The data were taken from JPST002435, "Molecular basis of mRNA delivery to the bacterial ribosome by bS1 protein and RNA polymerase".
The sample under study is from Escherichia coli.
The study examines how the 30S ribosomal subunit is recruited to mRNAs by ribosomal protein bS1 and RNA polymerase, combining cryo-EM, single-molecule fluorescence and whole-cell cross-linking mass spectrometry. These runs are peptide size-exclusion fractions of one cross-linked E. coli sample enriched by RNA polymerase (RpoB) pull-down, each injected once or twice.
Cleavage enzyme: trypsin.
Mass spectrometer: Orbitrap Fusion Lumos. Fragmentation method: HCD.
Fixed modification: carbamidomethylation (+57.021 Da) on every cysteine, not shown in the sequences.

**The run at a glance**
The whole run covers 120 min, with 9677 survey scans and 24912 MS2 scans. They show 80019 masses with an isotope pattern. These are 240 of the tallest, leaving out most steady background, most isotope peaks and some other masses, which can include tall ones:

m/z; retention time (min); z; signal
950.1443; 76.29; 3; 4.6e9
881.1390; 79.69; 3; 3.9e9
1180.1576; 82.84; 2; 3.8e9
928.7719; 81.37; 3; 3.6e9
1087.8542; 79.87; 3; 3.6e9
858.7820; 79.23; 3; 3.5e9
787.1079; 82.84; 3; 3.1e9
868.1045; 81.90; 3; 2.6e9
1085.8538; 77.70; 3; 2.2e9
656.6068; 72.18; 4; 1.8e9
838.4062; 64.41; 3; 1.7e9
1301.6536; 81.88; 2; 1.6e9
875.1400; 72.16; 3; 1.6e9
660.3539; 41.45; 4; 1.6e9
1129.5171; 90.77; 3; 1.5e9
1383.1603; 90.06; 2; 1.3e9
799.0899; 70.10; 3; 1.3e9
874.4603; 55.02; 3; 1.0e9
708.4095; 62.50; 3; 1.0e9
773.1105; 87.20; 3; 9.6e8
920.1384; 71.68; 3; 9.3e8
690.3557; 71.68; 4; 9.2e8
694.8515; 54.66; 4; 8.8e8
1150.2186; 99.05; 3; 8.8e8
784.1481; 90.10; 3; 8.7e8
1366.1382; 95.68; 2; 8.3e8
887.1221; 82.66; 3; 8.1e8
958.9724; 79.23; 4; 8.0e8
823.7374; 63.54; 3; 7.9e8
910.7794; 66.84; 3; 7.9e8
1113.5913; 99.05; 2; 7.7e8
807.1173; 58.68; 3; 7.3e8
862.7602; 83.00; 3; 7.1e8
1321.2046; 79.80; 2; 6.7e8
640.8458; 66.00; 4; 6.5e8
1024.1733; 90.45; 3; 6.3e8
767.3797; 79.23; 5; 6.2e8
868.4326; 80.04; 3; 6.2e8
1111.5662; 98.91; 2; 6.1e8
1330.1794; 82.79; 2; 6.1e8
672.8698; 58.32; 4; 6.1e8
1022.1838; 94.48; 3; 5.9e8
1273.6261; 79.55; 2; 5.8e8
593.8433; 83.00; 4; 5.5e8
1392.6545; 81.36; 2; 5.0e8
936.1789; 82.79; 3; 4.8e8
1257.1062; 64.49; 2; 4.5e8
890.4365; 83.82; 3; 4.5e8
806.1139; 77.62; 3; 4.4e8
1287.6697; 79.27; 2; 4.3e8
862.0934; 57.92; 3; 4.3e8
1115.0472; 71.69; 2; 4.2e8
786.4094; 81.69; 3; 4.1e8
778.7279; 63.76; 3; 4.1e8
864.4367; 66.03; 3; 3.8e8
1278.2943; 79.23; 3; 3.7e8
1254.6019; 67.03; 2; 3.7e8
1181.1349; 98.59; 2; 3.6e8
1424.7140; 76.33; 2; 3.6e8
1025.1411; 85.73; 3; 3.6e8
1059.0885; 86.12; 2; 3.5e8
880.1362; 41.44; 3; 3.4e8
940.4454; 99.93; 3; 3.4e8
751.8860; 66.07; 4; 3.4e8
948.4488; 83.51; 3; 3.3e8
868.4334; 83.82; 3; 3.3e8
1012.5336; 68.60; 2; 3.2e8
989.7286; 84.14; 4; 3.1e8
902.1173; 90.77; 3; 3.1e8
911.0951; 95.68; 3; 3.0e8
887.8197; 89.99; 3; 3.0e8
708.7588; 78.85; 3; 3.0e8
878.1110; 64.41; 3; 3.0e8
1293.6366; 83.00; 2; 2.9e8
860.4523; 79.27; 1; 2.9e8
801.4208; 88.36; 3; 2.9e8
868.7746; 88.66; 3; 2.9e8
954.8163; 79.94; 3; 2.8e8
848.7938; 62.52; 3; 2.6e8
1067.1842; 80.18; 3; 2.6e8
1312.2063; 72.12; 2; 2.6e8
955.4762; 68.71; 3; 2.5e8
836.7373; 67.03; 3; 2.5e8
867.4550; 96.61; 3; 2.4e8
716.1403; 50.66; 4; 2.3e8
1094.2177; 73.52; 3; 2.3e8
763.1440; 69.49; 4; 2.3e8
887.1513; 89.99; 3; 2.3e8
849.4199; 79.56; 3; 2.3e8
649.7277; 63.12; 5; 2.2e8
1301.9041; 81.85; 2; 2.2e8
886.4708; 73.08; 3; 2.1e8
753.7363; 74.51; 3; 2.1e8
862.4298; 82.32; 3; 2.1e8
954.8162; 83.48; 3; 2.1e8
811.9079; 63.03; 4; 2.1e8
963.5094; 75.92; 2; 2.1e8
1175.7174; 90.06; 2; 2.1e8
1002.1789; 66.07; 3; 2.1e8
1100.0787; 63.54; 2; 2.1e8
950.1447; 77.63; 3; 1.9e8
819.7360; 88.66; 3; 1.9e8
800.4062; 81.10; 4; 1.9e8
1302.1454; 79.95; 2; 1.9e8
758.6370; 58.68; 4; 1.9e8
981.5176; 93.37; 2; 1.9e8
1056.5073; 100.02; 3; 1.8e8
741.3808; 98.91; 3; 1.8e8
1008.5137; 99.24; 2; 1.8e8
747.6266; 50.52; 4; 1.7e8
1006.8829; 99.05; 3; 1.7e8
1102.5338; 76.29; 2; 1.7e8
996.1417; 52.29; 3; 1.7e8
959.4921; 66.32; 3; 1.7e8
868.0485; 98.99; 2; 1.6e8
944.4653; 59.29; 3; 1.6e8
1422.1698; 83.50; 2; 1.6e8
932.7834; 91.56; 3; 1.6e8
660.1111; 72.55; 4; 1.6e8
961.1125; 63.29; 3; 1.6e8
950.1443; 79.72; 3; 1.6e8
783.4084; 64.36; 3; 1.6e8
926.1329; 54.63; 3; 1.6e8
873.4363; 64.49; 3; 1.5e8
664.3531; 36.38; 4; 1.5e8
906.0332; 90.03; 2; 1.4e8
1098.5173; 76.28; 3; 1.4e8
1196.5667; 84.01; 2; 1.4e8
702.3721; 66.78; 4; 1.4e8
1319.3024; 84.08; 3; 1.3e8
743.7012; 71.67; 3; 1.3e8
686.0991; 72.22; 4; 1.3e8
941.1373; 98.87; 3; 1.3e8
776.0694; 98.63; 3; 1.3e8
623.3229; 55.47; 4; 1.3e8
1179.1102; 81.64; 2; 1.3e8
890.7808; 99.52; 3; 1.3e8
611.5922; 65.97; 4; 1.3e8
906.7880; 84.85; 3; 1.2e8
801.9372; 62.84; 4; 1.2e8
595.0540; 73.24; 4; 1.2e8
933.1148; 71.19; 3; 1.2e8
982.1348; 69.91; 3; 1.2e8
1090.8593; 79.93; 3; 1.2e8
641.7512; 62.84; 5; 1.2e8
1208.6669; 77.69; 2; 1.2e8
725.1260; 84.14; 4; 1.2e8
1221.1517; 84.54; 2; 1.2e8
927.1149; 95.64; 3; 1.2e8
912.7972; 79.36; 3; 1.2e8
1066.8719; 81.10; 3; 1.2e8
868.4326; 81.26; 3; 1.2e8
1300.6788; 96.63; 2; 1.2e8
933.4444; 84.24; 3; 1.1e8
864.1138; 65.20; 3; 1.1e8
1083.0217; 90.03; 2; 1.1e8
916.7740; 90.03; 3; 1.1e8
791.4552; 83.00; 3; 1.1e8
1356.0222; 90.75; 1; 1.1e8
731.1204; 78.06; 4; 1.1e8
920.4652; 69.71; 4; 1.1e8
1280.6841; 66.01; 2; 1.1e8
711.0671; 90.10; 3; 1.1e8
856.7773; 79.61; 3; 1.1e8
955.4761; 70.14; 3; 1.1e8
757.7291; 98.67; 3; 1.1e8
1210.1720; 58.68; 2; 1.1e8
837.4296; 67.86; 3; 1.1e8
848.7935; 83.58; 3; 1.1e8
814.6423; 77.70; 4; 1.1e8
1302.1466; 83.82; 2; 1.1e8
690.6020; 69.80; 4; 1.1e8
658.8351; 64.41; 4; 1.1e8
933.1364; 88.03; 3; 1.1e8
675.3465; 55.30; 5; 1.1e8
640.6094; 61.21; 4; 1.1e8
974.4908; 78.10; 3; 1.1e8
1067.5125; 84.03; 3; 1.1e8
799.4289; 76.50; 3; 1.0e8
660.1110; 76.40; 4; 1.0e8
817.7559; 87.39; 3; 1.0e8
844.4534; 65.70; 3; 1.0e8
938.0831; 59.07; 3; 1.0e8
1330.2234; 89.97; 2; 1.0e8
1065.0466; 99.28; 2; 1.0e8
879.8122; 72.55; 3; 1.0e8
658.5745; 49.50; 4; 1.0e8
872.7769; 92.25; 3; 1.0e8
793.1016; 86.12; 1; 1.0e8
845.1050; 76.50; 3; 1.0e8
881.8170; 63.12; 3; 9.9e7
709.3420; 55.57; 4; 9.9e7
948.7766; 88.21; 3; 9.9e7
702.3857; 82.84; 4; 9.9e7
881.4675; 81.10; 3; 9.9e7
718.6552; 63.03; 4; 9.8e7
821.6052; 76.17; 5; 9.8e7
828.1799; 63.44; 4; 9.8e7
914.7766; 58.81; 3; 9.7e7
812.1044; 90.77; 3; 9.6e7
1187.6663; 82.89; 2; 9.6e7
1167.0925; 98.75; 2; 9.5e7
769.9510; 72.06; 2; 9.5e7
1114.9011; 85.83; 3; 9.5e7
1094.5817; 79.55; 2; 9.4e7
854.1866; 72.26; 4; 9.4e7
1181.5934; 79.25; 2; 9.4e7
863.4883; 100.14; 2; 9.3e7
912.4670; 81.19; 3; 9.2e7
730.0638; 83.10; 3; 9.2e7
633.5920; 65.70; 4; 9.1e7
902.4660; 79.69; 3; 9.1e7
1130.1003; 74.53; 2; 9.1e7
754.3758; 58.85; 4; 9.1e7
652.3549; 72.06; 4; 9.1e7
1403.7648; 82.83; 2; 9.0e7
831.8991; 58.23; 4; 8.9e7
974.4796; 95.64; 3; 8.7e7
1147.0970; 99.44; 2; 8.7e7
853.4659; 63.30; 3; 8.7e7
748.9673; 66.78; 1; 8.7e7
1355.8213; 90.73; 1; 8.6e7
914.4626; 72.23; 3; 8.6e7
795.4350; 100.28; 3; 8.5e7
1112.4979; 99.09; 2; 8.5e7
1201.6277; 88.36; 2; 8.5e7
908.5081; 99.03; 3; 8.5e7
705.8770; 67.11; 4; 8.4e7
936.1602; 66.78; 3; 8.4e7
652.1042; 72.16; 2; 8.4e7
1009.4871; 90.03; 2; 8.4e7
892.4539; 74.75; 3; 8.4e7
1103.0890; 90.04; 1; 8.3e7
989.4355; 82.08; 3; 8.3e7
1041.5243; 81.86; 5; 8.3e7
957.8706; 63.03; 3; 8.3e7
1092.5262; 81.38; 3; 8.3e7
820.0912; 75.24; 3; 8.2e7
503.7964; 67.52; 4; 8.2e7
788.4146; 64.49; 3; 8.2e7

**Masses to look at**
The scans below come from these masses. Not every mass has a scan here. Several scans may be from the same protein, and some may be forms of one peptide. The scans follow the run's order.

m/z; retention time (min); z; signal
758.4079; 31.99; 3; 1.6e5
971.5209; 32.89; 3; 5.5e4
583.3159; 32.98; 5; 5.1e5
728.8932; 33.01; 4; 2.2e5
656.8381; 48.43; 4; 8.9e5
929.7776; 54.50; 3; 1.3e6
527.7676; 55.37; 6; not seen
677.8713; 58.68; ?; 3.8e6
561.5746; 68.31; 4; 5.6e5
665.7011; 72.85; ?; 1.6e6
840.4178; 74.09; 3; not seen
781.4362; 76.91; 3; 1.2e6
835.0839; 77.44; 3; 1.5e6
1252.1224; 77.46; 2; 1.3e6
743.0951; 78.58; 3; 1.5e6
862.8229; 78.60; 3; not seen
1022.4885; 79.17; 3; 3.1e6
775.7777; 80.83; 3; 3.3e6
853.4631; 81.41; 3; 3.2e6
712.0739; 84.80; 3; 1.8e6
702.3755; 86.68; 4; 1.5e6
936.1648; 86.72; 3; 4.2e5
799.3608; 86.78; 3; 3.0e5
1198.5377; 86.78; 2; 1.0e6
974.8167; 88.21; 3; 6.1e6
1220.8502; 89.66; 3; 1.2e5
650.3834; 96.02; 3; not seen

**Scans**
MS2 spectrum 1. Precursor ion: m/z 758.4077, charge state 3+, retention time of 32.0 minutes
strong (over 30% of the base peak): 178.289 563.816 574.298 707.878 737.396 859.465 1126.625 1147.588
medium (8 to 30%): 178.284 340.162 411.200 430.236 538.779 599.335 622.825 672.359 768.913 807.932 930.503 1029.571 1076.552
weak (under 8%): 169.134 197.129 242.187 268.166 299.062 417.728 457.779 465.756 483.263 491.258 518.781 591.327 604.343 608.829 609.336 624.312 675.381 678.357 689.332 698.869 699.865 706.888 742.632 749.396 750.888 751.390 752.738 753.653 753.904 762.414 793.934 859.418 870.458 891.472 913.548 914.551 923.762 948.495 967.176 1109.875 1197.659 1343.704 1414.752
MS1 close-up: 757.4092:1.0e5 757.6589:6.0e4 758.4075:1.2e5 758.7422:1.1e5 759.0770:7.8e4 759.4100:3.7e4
Peak assignments:
- internal PV-28, 169.134
- internal PV, 197.129
- internal APV, 268.166
- internal QPGG, 340.162
- internal PGGQA, 411.200
- b8^2, 417.728
- y9^2, 430.236
- y10^2, 465.756
- y5, 491.258
- b11^2, 538.779
- y12^2, 563.816
- b12^2, 574.298
- b6-18, 591.327
- y13^2, 599.335
- y6, 604.343
- b6, 609.336
- b13^2, 622.825
- b14^2, 672.359
- y7, 675.381
- b15-18^2, 698.869
- b15^2, 707.878
- b7, 737.396
- prec-17^3, 752.738
- y8, 762.414
- y17^2, 768.913
- y9, 859.465
- b9, 891.472
- y10, 930.503
- b10, 948.495
- y11, 1029.571
- b11, 1076.552
- y12, 1126.625
- b12, 1147.588
- y13, 1197.659
- b14, 1343.704
- b15, 1414.752
Suggested sequence: ISHASLQPGGQAPVAPSALSAGTR
Estimated confidence: firm
Other contenders: none found

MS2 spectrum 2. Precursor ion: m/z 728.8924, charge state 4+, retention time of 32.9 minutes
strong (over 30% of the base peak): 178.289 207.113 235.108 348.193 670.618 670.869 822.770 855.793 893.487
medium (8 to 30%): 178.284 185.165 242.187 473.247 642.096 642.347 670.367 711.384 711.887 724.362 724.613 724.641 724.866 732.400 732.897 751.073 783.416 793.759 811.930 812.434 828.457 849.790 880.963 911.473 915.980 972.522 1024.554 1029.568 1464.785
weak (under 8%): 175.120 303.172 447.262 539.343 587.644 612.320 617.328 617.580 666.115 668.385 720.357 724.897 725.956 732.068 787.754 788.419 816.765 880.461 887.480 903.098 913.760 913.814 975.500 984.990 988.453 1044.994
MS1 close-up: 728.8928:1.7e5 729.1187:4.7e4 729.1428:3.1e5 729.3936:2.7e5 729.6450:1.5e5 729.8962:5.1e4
Peak assignments:
- y1, 175.120
- a2, 207.113
- b2, 235.108
- b3, 348.193
- b4, 447.262
- y4, 539.343
- y23^4, 642.096
- y23^4 M+1, 642.347
- y5, 668.385
- y24^4, 670.367
- y24^4 M+1, 670.618
- y24^4 M+2, 670.869
- prec-17^4, 724.641
- prec-17^4 M+1, 724.897
- y19^3, 732.068
- y19^3 M+1, 732.400
- y12^2, 732.897
- y20^3, 751.073
- y6, 783.416
- y21^3, 793.759
- y14^2, 811.930
- y14^2 M+1, 812.434
- y22^3, 822.770
- y23^3, 855.793
- y15^2, 880.461
- y15^2 M+1, 880.963
- y24^3, 893.487
- y7, 911.473
- y16^2, 915.980
- y17^2, 972.522
- y8, 1024.554
- y12, 1464.785
Suggested sequence: AYIVSQGHLIAHGTPTEILQDEHVKR
Estimated confidence: firm
Other contenders: none found

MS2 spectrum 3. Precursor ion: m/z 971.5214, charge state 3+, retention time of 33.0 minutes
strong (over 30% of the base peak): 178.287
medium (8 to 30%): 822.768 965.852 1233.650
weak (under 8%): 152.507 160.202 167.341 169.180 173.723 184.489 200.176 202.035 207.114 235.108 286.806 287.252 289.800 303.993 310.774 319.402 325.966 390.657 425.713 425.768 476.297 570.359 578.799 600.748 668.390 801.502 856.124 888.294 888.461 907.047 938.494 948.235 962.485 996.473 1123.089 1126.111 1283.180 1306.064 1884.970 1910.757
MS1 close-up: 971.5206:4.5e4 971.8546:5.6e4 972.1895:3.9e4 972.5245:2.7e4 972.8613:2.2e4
Peak assignments:
- a2, 207.114
- b2, 235.108
- y5, 668.390
- b17^2, 888.461
- prec-17^3, 965.852
- b21^2, 1123.089
- y20^2, 1126.111
- y22^2, 1233.650
- y23^2, 1283.180
Suggested sequence: AYIVSQGHLIAHGTPTEILQDEHVKR
Estimated confidence: tentative
Other contenders: none found

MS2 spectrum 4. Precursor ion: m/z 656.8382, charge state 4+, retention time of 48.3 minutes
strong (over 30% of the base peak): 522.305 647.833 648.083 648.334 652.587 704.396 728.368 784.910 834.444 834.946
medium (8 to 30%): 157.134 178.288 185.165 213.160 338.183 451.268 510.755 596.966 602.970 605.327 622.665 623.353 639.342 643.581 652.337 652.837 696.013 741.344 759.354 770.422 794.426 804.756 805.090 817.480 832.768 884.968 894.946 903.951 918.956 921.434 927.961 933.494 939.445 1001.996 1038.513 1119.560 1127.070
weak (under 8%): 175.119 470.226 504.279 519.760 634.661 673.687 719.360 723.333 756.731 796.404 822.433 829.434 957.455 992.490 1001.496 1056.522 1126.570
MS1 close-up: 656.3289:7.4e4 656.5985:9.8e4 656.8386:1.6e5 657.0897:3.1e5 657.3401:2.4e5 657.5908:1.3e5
Peak assignments:
- y1, 175.119
- internal VI-28, 185.165
- internal VI, 213.160
- y2, 338.183
- y3, 451.268
- b9-18^2, 470.226
- b10-18^2, 519.760
- y4, 522.305
- y16^3, 622.665
- y5, 623.353
- prec-18^4, 652.337
- prec-17^4, 652.587
- prec-17^4 M+1, 652.837
- y12-18^2, 719.360
- y12^2, 728.368
- b7-18, 741.344
- b7, 759.354
- y6, 770.422
- y13^2, 784.910
- y14^2, 834.444
- y14^2 M+1, 834.946
- y15^2, 884.968
- b17-18^2, 918.956
- b17^2, 927.961
- y16^2, 933.494
- b9-18, 939.445
- b9, 957.455
- b18-18^2, 992.490
- b18^2, 1001.496
- b18^2 M+1, 1001.996
- b10-18, 1038.513
- b10, 1056.522
Suggested sequence: EDLDKGTPTVISRPESEFTAIYR
Estimated confidence: firm
Other contenders: none found
Likely co-fragmented peptide: KQVSDGVAHIHASFNNTIVTITDR (4+, m/z 656.60): y4 504.279, y5 605.327, y6 704.396, y7 817.480

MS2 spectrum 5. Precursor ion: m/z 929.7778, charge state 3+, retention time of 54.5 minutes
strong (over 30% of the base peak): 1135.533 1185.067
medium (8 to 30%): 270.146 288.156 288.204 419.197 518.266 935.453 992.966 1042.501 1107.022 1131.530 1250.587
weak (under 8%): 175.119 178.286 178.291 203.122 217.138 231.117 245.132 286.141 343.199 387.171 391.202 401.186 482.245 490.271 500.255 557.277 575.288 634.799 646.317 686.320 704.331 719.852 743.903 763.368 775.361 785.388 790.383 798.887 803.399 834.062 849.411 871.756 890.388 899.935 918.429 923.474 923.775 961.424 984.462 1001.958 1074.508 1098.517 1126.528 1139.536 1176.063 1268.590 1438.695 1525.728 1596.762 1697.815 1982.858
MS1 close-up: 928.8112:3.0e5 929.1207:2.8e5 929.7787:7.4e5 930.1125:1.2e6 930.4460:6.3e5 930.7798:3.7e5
Peak assignments:
- y1, 175.119
- internal MV-28, 203.122
- internal IM-28, 217.138
- internal MV, 231.117
- internal IM, 245.132
- b3-18, 270.146
- internal VGE, 286.141
- b3, 288.156
- y2, 288.204
- a4, 391.202
- b4-18, 401.186
- b4, 419.197
- a5, 490.271
- b5-18, 500.255
- b5, 518.266
- b6-18, 557.277
- b6, 575.288
- y11^2, 634.799
- y5, 646.317
- b7-18, 686.320
- b7, 704.331
- y13^2, 719.852
- y14^2, 763.368
- y6, 775.361
- b8-18, 785.388
- y15^2, 798.887
- b8, 803.399
- y24^3, 834.062
- y16^2, 849.411
- y25^3, 871.756
- y7, 890.388
- y17^2, 899.935
- b9, 918.429
- prec-18^3, 923.775
- y18^2, 935.453
- y8, 961.424
- y19-17^2, 984.462
- y19^2, 992.966
- y20^2, 1042.501
- y9, 1074.508
- y21-17^2, 1098.517
- y21^2, 1107.022
- y22-18^2, 1126.528
- y10, 1131.530
- y22^2, 1135.533
- y23-18^2, 1176.063
- y23^2, 1185.067
- y24^2, 1250.587
- y11, 1268.590
- y13, 1438.695
- y14, 1525.728
- y15, 1596.762
- y16, 1697.815
Suggested sequence: SSIMVGEVDATTASGIHGLADENEDIR
Estimated confidence: firm
Other contenders: none found

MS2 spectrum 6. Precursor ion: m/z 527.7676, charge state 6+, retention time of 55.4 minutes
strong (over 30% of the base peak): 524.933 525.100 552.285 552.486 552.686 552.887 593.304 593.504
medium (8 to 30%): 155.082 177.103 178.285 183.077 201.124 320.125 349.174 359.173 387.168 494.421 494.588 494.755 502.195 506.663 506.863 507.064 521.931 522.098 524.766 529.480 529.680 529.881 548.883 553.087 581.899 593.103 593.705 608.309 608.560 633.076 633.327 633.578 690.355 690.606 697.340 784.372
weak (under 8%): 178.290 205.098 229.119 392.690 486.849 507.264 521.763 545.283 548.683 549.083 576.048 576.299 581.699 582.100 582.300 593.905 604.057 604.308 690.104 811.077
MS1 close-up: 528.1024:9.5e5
Peak assignments:
- b2-18, 183.077
- y3-17^2, 205.098
- y6^2, 349.174
- b4-18, 387.168
- y7^2, 392.690
- y26^6, 494.421
- y26^6 M+1, 494.588
- y26^6 M+2, 494.755
- b5-18, 502.195
- prec-18^6, 524.766
- prec-17^6, 524.933
- prec-17^6 M+1, 525.100
- y6, 697.340
- y7, 784.372
Suggested sequence: EAGFDLVELHSAHGYLLHQFLSPSSNHR
Estimated confidence: tentative
Other contenders: none found

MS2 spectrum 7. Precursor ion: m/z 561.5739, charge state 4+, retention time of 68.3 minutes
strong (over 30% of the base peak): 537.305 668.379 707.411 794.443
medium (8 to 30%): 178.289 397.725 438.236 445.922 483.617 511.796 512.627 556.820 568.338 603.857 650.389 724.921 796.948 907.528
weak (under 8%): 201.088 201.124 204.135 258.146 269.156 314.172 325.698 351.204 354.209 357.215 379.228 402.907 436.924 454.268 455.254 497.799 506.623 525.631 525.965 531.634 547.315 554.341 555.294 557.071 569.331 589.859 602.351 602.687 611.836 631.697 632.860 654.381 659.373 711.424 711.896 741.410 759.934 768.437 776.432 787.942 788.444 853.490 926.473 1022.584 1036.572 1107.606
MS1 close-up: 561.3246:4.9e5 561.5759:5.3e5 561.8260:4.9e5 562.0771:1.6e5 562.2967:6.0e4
Peak assignments:
- y2, 204.135
- y5^2, 269.156
- y6^2, 325.698
- y7^2, 354.209
- y5, 537.305
- y6, 650.389
- y7, 707.411
Suggested sequence: LEVLAIQLAGM[Oxidation]PGLNGIPHVGK
Estimated confidence: tentative
Other contenders: none found

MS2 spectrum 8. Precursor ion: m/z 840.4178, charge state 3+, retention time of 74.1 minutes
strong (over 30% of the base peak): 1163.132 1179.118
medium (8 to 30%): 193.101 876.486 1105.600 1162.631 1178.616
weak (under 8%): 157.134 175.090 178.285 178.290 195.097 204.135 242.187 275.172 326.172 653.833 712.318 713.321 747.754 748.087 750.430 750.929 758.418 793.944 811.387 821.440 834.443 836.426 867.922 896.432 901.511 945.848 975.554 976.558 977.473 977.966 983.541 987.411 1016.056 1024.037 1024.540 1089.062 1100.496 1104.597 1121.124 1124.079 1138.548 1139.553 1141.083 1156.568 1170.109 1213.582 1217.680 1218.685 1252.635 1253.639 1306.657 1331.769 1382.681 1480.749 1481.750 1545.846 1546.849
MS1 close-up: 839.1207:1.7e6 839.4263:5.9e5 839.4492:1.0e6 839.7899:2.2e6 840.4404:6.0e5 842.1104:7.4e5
Peak assignments:
- y11^2, 653.833
- b9, 987.411
- b10, 1100.496
- b11, 1213.582
- y11, 1306.657
Suggested sequence: GQM[Oxidation]PEDEIALLPEEYQVESVVK
Estimated confidence: tentative
Other contenders: none found

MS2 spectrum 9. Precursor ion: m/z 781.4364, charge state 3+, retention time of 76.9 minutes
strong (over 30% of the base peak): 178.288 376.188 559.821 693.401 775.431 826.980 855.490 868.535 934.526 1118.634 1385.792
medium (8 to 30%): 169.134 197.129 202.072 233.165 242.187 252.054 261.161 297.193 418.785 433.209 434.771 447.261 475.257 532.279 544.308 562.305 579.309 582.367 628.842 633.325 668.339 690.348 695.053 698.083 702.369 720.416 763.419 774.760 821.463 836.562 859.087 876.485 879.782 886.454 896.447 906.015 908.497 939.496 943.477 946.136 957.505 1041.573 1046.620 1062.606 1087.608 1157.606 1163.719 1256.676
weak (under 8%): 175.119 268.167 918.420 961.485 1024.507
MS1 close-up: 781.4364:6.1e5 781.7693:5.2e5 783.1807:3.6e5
Peak assignments:
- a2, 233.165
- b2, 261.161
- internal PGL, 268.167
- b3, 376.188
- a4, 447.261
- b4, 475.257
- b5, 532.279
- y10^2, 559.821
- b6, 633.325
- b7, 690.348
- y13^2, 693.401
- prec-18^3, 775.431
- y7, 821.463
- y16^2, 826.980
- y17^2, 855.490
- y18^2, 906.015
- y8, 908.497
- y19^2, 934.526
- b10-18, 939.496
- b10, 957.505
- y21^2, 1041.573
- y10, 1118.634
- y13, 1385.792
Suggested sequence: FIDVGTGPGLPGIPLSIVRPEAH
Estimated confidence: good
Other contenders: none found

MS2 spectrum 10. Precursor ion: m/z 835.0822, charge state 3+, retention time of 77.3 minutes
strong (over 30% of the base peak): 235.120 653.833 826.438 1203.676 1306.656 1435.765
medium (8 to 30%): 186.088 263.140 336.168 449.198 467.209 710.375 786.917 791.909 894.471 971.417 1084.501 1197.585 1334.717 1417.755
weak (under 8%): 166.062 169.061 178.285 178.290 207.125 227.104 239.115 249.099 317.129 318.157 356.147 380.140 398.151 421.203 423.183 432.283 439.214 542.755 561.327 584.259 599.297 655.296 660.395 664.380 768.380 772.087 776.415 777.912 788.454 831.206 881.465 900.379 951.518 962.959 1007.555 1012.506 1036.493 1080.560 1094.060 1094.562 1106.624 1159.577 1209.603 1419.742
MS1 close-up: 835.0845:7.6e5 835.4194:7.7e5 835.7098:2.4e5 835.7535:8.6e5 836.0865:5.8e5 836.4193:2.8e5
Peak assignments:
- b2-17, 169.061
- b2, 186.088
- b3, 317.129
- internal PEE, 356.147
- y4, 432.283
- y5, 561.327
- internal PEDEI, 584.259
- y11^2, 653.833
- internal PEDEIA, 655.296
- y6, 660.395
- y12^2, 710.375
- y7, 788.454
- b8, 900.379
- y8, 951.518
- b9, 971.417
- y9, 1080.560
- b10, 1084.501
- y19^2, 1094.060
- y19^2 M+1, 1094.562
- y20^2, 1159.577
- b11, 1197.585
- y10, 1209.603
- y11, 1306.656
- y12, 1419.742
Suggested sequence: GQMPEDEIALLPEEYQVESVVK
Estimated confidence: firm
Other contenders: none found

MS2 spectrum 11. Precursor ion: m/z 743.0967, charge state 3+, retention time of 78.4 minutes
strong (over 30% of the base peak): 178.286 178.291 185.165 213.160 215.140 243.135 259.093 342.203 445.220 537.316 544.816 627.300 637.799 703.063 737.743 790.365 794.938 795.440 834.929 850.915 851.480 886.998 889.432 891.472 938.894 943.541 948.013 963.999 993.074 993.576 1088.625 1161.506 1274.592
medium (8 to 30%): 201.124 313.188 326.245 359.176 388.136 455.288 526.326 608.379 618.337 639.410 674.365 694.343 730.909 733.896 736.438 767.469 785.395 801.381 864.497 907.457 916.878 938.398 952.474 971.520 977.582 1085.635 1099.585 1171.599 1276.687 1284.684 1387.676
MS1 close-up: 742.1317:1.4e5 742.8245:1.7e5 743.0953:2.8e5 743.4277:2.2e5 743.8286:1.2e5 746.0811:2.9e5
Peak assignments:
- a2, 215.140
- b2, 243.135
- internal AIQ, 313.188
- b3, 342.203
- b4, 455.288
- b5, 526.326
- y5, 537.316
- y11^2, 544.816
- b6, 639.410
- y14^2, 674.365
- y15^2, 730.909
- b7, 767.469
- y16^2, 794.938
- y16^2 M+1, 795.440
- y17^2, 851.480
- y18^2, 886.998
- y19^2, 943.541
- y20^2, 993.074
- y20^2 M+1, 993.576
- y11, 1088.625
- y13, 1276.687
Suggested sequence: LEVLAIQLAGMPGLNGIPHVGK
Estimated confidence: good
Other contenders: none found

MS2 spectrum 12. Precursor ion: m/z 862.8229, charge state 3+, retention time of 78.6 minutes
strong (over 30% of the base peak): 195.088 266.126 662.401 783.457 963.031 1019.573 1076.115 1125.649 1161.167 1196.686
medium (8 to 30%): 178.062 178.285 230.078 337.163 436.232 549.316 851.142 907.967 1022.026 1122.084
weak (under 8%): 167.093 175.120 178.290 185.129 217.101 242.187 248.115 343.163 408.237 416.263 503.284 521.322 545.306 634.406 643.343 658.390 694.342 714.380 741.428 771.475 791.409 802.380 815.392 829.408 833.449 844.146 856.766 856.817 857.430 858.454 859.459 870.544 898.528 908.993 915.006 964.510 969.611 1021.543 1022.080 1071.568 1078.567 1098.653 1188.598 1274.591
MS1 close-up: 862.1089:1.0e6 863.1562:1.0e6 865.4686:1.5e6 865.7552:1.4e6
Peak assignments:
- a2, 167.093
- y1, 175.120
- b2, 195.088
- b3-18, 248.115
- b3, 266.126
- b4, 337.163
- a5, 408.237
- y3, 416.263
- b5, 436.232
- a6, 521.322
- y4, 545.306
- b6, 549.316
- a7, 634.406
- y5, 658.390
- b7, 662.401
- y6, 771.475
- y13^2, 783.457
- prec-18^3, 856.817
- y7, 870.544
- y16^2, 963.031
- y8, 969.611
- y17^2, 1019.573
- b10, 1021.543
- y18^2, 1076.115
- y9, 1098.653
- y19^2, 1125.649
- y20^2, 1161.167
- y21^2, 1196.686
Suggested sequence: GHAAVLLPFDPVRDEVVLIEQIR
Estimated confidence: firm
Other contenders: none found

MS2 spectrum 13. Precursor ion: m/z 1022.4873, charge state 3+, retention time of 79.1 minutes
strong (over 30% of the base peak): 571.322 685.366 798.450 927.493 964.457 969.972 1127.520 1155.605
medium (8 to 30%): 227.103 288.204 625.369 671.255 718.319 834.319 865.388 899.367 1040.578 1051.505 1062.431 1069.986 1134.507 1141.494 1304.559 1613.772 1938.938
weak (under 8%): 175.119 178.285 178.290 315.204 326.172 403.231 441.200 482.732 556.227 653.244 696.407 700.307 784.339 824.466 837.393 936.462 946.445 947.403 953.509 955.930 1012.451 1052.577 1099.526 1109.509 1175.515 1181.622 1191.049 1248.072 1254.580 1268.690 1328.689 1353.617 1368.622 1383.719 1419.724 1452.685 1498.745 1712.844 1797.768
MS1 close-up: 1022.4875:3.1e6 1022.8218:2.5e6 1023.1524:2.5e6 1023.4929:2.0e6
Peak assignments:
- y1, 175.119
- internal PE, 227.103
- y2, 288.204
- internal PEV, 326.172
- y3, 403.231
- internal PEVD, 441.200
- b9^2, 482.732
- internal PEVDD, 556.227
- y5, 571.322
- internal PEVDDD, 671.255
- y6, 685.366
- b7-18, 700.307
- b7, 718.319
- y7, 798.450
- a8, 837.393
- b8, 865.388
- y8, 927.493
- a9, 936.462
- b9-18, 946.445
- b17^2, 955.930
- b9, 964.457
- y17^2, 969.972
- y9, 1040.578
- y18^2, 1051.505
- b19^2, 1069.986
- a10, 1099.526
- b10-18, 1109.509
- b10, 1127.520
- b20^2, 1134.507
- y10, 1155.605
- b21^2, 1191.049
- b22^2, 1248.072
- y11, 1268.690
- b12, 1353.617
- y12, 1383.719
- b13, 1452.685
- y13, 1498.745
- y14, 1613.772
- y15, 1712.844
- b16, 1797.768
- y17, 1938.938
Suggested sequence: HTSFSSAFVYPEVDDDIDIEINPADLR
Estimated confidence: firm
Other contenders: none found

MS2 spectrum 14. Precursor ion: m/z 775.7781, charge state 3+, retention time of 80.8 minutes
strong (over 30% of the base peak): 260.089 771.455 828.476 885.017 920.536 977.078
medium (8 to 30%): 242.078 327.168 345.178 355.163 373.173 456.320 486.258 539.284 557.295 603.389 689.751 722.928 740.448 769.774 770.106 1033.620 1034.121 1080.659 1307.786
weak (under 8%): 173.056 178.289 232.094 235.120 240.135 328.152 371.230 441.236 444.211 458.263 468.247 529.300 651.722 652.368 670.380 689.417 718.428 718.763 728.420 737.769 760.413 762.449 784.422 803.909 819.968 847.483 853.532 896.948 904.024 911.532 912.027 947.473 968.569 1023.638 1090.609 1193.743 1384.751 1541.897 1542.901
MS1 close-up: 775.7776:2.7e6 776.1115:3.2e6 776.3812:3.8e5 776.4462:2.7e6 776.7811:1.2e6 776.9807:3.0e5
Peak assignments:
- b2, 173.056
- a3, 232.094
- internal PH, 235.120
- b3-18, 242.078
- b3, 260.089
- a4, 345.178
- b4-18, 355.163
- internal GSLL, 371.230
- b4, 373.173
- y4, 456.320
- a5, 458.263
- b5-18, 468.247
- b5, 486.258
- a6, 529.300
- b6-18, 539.284
- b6, 557.295
- y5, 603.389
- b7-18, 652.368
- b7, 670.380
- y19^3, 689.417
- y19^3 M+1, 689.751
- y20^3, 718.428
- y20^3 M+1, 718.763
- y13^2, 722.928
- y6, 740.448
- prec-18^3, 769.774
- prec-17^3, 770.106
- y14^2, 771.455
- b8, 784.422
- y15-17^2, 819.968
- y15^2, 828.476
- y7, 853.532
- y16^2, 885.017
- y17-17^2, 912.027
- y17^2, 920.536
- y18-17^2, 968.569
- y18^2, 977.078
- y9, 1023.638
- y19^2, 1033.620
- y19^2 M+1, 1034.121
- y10, 1080.659
- y11, 1193.743
- y12, 1307.786
- y14, 1541.897
- y14 M+1, 1542.901
Suggested sequence: DGSLLALNPHNLGGLLHFPLVK
Estimated confidence: firm
Other contenders: none found

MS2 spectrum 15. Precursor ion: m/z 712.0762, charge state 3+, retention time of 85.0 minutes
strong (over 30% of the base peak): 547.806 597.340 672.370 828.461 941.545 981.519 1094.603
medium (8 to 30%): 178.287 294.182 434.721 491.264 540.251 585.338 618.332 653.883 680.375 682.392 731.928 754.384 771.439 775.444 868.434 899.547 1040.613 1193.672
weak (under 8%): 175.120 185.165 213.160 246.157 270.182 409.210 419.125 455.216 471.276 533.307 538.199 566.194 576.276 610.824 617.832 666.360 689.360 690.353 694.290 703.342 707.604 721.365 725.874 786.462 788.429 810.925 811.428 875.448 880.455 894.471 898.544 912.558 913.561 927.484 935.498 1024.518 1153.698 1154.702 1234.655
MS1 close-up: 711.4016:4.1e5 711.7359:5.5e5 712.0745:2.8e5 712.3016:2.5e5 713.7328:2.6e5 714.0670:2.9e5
Peak assignments:
- y1, 175.120
- internal IV-28, 185.165
- internal IV, 213.160
- y2, 246.157
- internal VLG, 270.182
- b7^2, 434.721
- y9^2, 471.276
- b8^2, 491.264
- b9^2, 547.806
- y5, 585.338
- b10^2, 597.340
- b11^2, 653.883
- y6, 672.370
- b12^2, 682.392
- b6, 721.365
- b13^2, 731.928
- y7, 771.439
- b14^2, 775.444
- y8-17, 811.428
- y8, 828.461
- b7, 868.434
- y9, 941.545
- b8, 981.519
- y10, 1040.613
- b9, 1094.603
- y11, 1153.698
- y11 M+1, 1154.702
- b10, 1193.672
Suggested sequence: HQIVENFLLVLGVSPEIAR
Estimated confidence: firm
Other contenders: none found

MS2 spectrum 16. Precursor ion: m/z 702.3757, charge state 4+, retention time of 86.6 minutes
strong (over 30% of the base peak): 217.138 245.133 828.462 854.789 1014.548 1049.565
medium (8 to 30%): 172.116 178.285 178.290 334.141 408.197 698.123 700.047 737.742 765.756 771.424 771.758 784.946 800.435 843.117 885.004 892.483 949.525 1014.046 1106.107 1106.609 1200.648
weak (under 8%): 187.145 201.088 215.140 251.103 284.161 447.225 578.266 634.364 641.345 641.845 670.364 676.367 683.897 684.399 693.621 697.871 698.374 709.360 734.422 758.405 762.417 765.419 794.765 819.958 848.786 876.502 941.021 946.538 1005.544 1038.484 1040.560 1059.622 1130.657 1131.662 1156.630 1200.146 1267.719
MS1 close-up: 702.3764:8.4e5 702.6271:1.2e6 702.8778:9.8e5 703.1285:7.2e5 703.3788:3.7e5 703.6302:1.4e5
Peak assignments:
- internal TL-28, 187.145
- internal AE, 201.088
- internal TL, 215.140
- a2, 217.138
- b2, 245.133
- internal YS, 251.103
- b3, 408.197
- b5-18, 578.266
- y11^2, 634.364
- y23^4, 641.345
- y18^3, 676.367
- y12^2, 683.897
- y12^2 M+1, 684.399
- prec-18^4, 697.871
- prec-17^4, 698.123
- prec-17^4 M+1, 698.374
- y19^3, 700.047
- b6, 709.360
- y13^2, 734.422
- y20^3, 737.742
- y6, 762.417
- y21^3, 771.424
- y21^3 M+1, 771.758
- y14^2, 784.946
- y22^3, 800.435
- y15^2, 828.462
- y23^3, 854.789
- y16^2, 885.004
- y24^3, 892.483
- y8, 946.538
- y17^2, 949.525
- y18^2, 1014.046
- y18^2 M+1, 1014.548
- b9, 1038.484
- y19-18^2, 1040.560
- y19^2, 1049.565
- y9, 1059.622
- y20^2, 1106.107
- y20^2 M+1, 1106.609
- y10, 1130.657
- y10 M+1, 1131.662
- y21^2, 1156.630
- y22^2, 1200.146
- y22^2 M+1, 1200.648
- y11, 1267.719
Suggested sequence: MIYSTLAEELSTTVHALALHTYTIK
Estimated confidence: firm
Other contenders: none found

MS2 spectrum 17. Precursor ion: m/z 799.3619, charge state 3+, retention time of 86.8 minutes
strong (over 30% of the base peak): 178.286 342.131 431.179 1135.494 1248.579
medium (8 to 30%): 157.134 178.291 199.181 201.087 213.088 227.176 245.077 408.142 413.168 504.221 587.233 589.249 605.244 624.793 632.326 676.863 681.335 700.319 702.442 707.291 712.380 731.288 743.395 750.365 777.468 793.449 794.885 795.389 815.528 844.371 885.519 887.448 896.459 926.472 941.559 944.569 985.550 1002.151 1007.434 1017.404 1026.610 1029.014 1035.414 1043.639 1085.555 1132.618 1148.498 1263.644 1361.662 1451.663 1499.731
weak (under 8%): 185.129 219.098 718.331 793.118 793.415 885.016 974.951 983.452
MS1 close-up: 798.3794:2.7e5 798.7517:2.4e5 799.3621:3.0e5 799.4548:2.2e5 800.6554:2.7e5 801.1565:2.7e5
Peak assignments:
- y2-18, 201.087
- y2, 219.098
- internal PDE, 342.131
- y4-18, 413.168
- y4, 431.179
- y6, 589.249
- b7, 731.288
- b8, 844.371
- b9, 1007.434
- y10-18, 1017.404
- y10, 1035.414
- b10, 1135.494
- y11, 1148.498
- b11, 1248.579
- b12, 1361.662
Suggested sequence: AAQSDEELYQIITDTEGTPDEA
Estimated confidence: good
Other contenders: none found
Likely co-fragmented peptide: AIEIKVPDIGADEVEITEILVK (3+, m/z 798.79): b2 185.129, y6 702.442, y7 815.528, y8 944.569, y9 1043.639

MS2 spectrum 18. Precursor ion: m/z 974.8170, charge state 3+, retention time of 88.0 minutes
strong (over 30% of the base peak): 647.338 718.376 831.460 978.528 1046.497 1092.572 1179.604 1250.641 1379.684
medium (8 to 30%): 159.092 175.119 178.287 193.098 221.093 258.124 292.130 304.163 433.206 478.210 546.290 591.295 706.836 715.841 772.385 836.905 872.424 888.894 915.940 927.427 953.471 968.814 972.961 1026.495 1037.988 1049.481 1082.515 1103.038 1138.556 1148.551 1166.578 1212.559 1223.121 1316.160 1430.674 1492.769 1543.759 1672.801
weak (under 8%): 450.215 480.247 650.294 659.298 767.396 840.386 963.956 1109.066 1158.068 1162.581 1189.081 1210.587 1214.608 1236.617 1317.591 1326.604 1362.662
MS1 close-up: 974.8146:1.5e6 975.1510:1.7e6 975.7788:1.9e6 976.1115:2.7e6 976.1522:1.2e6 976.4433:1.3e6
Peak assignments:
- imm. W, 159.092
- y1, 175.119
- a2, 193.098
- b2, 221.093
- internal AW, 258.124
- b3, 292.130
- y2, 304.163
- y3, 433.206
- a4, 450.215
- b4, 478.210
- y4, 546.290
- b5, 591.295
- y5, 647.338
- b12-18^2, 650.294
- b12^2, 659.298
- b13-18^2, 706.836
- b13^2, 715.841
- y6, 718.376
- b14^2, 772.385
- y7, 831.460
- b15^2, 836.905
- b16^2, 872.424
- b17^2, 915.940
- b18-18^2, 963.956
- prec-18^3, 968.814
- b18^2, 972.961
- y8, 978.528
- b19-17^2, 1037.988
- b19^2, 1046.497
- y9, 1092.572
- b20^2, 1103.038
- y20^2, 1109.066
- b21^2, 1138.556
- y21-17^2, 1158.068
- y10-17, 1162.581
- y21^2, 1166.578
- y10, 1179.604
- b22^2, 1189.081
- y22-17^2, 1214.608
- y22^2, 1223.121
- b23-18^2, 1236.617
- y11, 1250.641
- y23^2, 1316.160
- b12, 1317.591
- y12-17, 1362.662
- y12, 1379.684
- b13, 1430.674
- y13, 1492.769
- b14, 1543.759
- b15, 1672.801
Suggested sequence: GYAWLDTGTHQSLIEASNFIATIEER
Estimated confidence: firm
Other contenders: none found
Likely co-fragmented peptide: GVLGYTEDDVVSTDFNGEVCTSVFDAK (3+, m/z 975.45): y4 480.247, y7 767.396, y8 927.427, y9 1026.495, b10 1049.481, b11 1148.551, y11 1212.559, y12 1326.604

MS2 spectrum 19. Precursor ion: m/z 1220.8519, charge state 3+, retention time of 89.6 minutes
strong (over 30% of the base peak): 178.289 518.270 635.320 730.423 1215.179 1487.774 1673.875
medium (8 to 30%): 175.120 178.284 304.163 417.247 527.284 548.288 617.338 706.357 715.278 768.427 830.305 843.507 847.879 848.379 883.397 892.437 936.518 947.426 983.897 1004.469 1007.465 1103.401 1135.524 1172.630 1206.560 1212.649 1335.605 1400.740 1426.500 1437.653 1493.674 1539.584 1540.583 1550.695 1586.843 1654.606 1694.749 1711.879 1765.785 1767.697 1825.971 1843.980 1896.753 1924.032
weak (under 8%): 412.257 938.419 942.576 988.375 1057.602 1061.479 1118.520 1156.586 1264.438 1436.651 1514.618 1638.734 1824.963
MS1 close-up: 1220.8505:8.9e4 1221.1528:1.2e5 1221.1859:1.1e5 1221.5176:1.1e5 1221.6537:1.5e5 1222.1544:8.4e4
Peak assignments:
- y1, 175.120
- y2, 304.163
- y3, 417.247
- y4, 548.288
- y5, 635.320
- y6, 706.357
- b6, 715.278
- b7, 830.305
- y16^2, 847.879
- y16^2 M+1, 848.379
- y17^2, 883.397
- y7, 892.437
- y18-18^2, 938.419
- y18^2, 947.426
- b9, 988.375
- y8, 1007.465
- y20^2, 1061.479
- b10, 1103.401
- y9, 1135.524
- y10, 1206.560
- prec-17^3, 1215.179
- y11, 1335.605
- b12, 1426.500
- y12, 1436.651
- y12 M+1, 1437.653
- y13, 1493.674
- b13, 1539.584
- b13 M+1, 1540.583
- y14, 1550.695
- b14, 1654.606
- y16, 1694.749
- y17, 1765.785
- b15, 1767.697
Suggested sequence: MFSGEYDSADCYLDIQAGSGGTEAQDWASMLER
Estimated confidence: firm
Other contenders: none found

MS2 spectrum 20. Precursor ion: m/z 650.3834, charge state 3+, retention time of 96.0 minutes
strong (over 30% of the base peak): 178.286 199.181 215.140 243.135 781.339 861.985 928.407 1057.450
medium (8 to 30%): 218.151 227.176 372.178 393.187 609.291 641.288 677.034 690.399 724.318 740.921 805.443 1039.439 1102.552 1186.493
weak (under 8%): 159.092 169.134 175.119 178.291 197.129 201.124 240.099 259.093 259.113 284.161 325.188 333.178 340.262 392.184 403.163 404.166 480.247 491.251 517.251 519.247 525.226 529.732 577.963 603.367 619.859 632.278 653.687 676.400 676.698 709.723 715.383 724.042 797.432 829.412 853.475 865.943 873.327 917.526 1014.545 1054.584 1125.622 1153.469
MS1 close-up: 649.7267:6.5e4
Peak assignments:
- y1, 175.119
- a2, 199.181
- b2, 227.176
- b3, 340.262
- internal LEE, 372.178
- y5, 603.367
- y11^2, 619.859
- y12^2, 676.400
- y6, 690.399
- y13^2, 740.921
- y14^2, 805.443
- y15-17^2, 853.475
- y15^2, 861.985
- y8, 917.526
- y9, 1054.584
- y10, 1125.622
Suggested sequence: LILEELLAHNLSMLALR
Estimated confidence: firm
Other contenders: none found

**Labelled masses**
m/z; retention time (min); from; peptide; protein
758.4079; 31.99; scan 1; ISHASLQPGGQAPVAPSALSAGTR; nemA
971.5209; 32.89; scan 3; AYIVSQGHLIAHGTPTEILQDEHVKR (uncertain); lptB, if the peptide is right
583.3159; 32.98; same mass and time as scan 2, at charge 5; AYIVSQGHLIAHGTPTEILQDEHVKR; lptB
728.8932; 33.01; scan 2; AYIVSQGHLIAHGTPTEILQDEHVKR; lptB
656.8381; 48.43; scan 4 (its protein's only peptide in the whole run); EDLDKGTPTVISRPESEFTAIYR; mrp (rests on one peptide)
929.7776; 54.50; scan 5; SSIMVGEVDATTASGIHGLADENEDIR; nudF
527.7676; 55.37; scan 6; EAGFDLVELHSAHGYLLHQFLSPSSNHR (uncertain); nemA, if the peptide is right
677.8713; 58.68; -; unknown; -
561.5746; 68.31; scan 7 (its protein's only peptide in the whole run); LEVLAIQLAGM[Oxidation]PGLNGIPHVGK (uncertain); cobT, if the peptide is right (rests on one peptide)
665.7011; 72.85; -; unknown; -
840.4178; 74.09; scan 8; GQM[Oxidation]PEDEIALLPEEYQVESVVK (uncertain); rsmG, if the peptide is right
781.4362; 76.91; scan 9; FIDVGTGPGLPGIPLSIVRPEAH; rsmG
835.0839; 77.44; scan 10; GQMPEDEIALLPEEYQVESVVK; rsmG
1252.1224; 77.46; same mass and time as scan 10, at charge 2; GQMPEDEIALLPEEYQVESVVK; rsmG
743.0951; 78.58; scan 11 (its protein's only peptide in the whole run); LEVLAIQLAGMPGLNGIPHVGK; cobT (rests on one peptide)
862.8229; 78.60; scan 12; GHAAVLLPFDPVRDEVVLIEQIR; nudF
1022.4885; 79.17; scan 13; HTSFSSAFVYPEVDDDIDIEINPADLR; prfB
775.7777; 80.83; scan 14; DGSLLALNPHNLGGLLHFPLVK; nanK
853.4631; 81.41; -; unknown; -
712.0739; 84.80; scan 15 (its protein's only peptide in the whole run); HQIVENFLLVLGVSPEIAR; mntR (rests on one peptide)
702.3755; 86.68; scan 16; MIYSTLAEELSTTVHALALHTYTIK; bolA
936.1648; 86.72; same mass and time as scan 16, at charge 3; MIYSTLAEELSTTVHALALHTYTIK; bolA
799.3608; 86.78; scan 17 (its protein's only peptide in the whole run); AAQSDEELYQIITDTEGTPDEA; ptsN (rests on one peptide)
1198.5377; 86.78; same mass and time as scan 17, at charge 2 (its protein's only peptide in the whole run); AAQSDEELYQIITDTEGTPDEA; ptsN (rests on one peptide)
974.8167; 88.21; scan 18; GYAWLDTGTHQSLIEASNFIATIEER; rfbA
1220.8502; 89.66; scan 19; MFSGEYDSADCYLDIQAGSGGTEAQDWASMLER; prfB
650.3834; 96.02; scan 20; LILEELLAHNLSMLALR; recG

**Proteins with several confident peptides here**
- Scans 5 and 12: 2 peptides of ADP-ribose pyrophosphatase (nudF, P83843). These scans cover residues 57-79 and 141-167 of its 209 residues.
- Scans 9 and 10: 2 peptides of Ribosomal RNA small subunit methyltransferase G (rsmG, P0A6U7). These scans cover residues 69-91 and 166-187 of its 207 residues. Scan 8 may belong here too.
- Scans 13 and 19: 2 peptides of Peptide chain release factor 2 (prfB, P66024). These scans cover residues 118-150 and 214-240 of its 365 residues.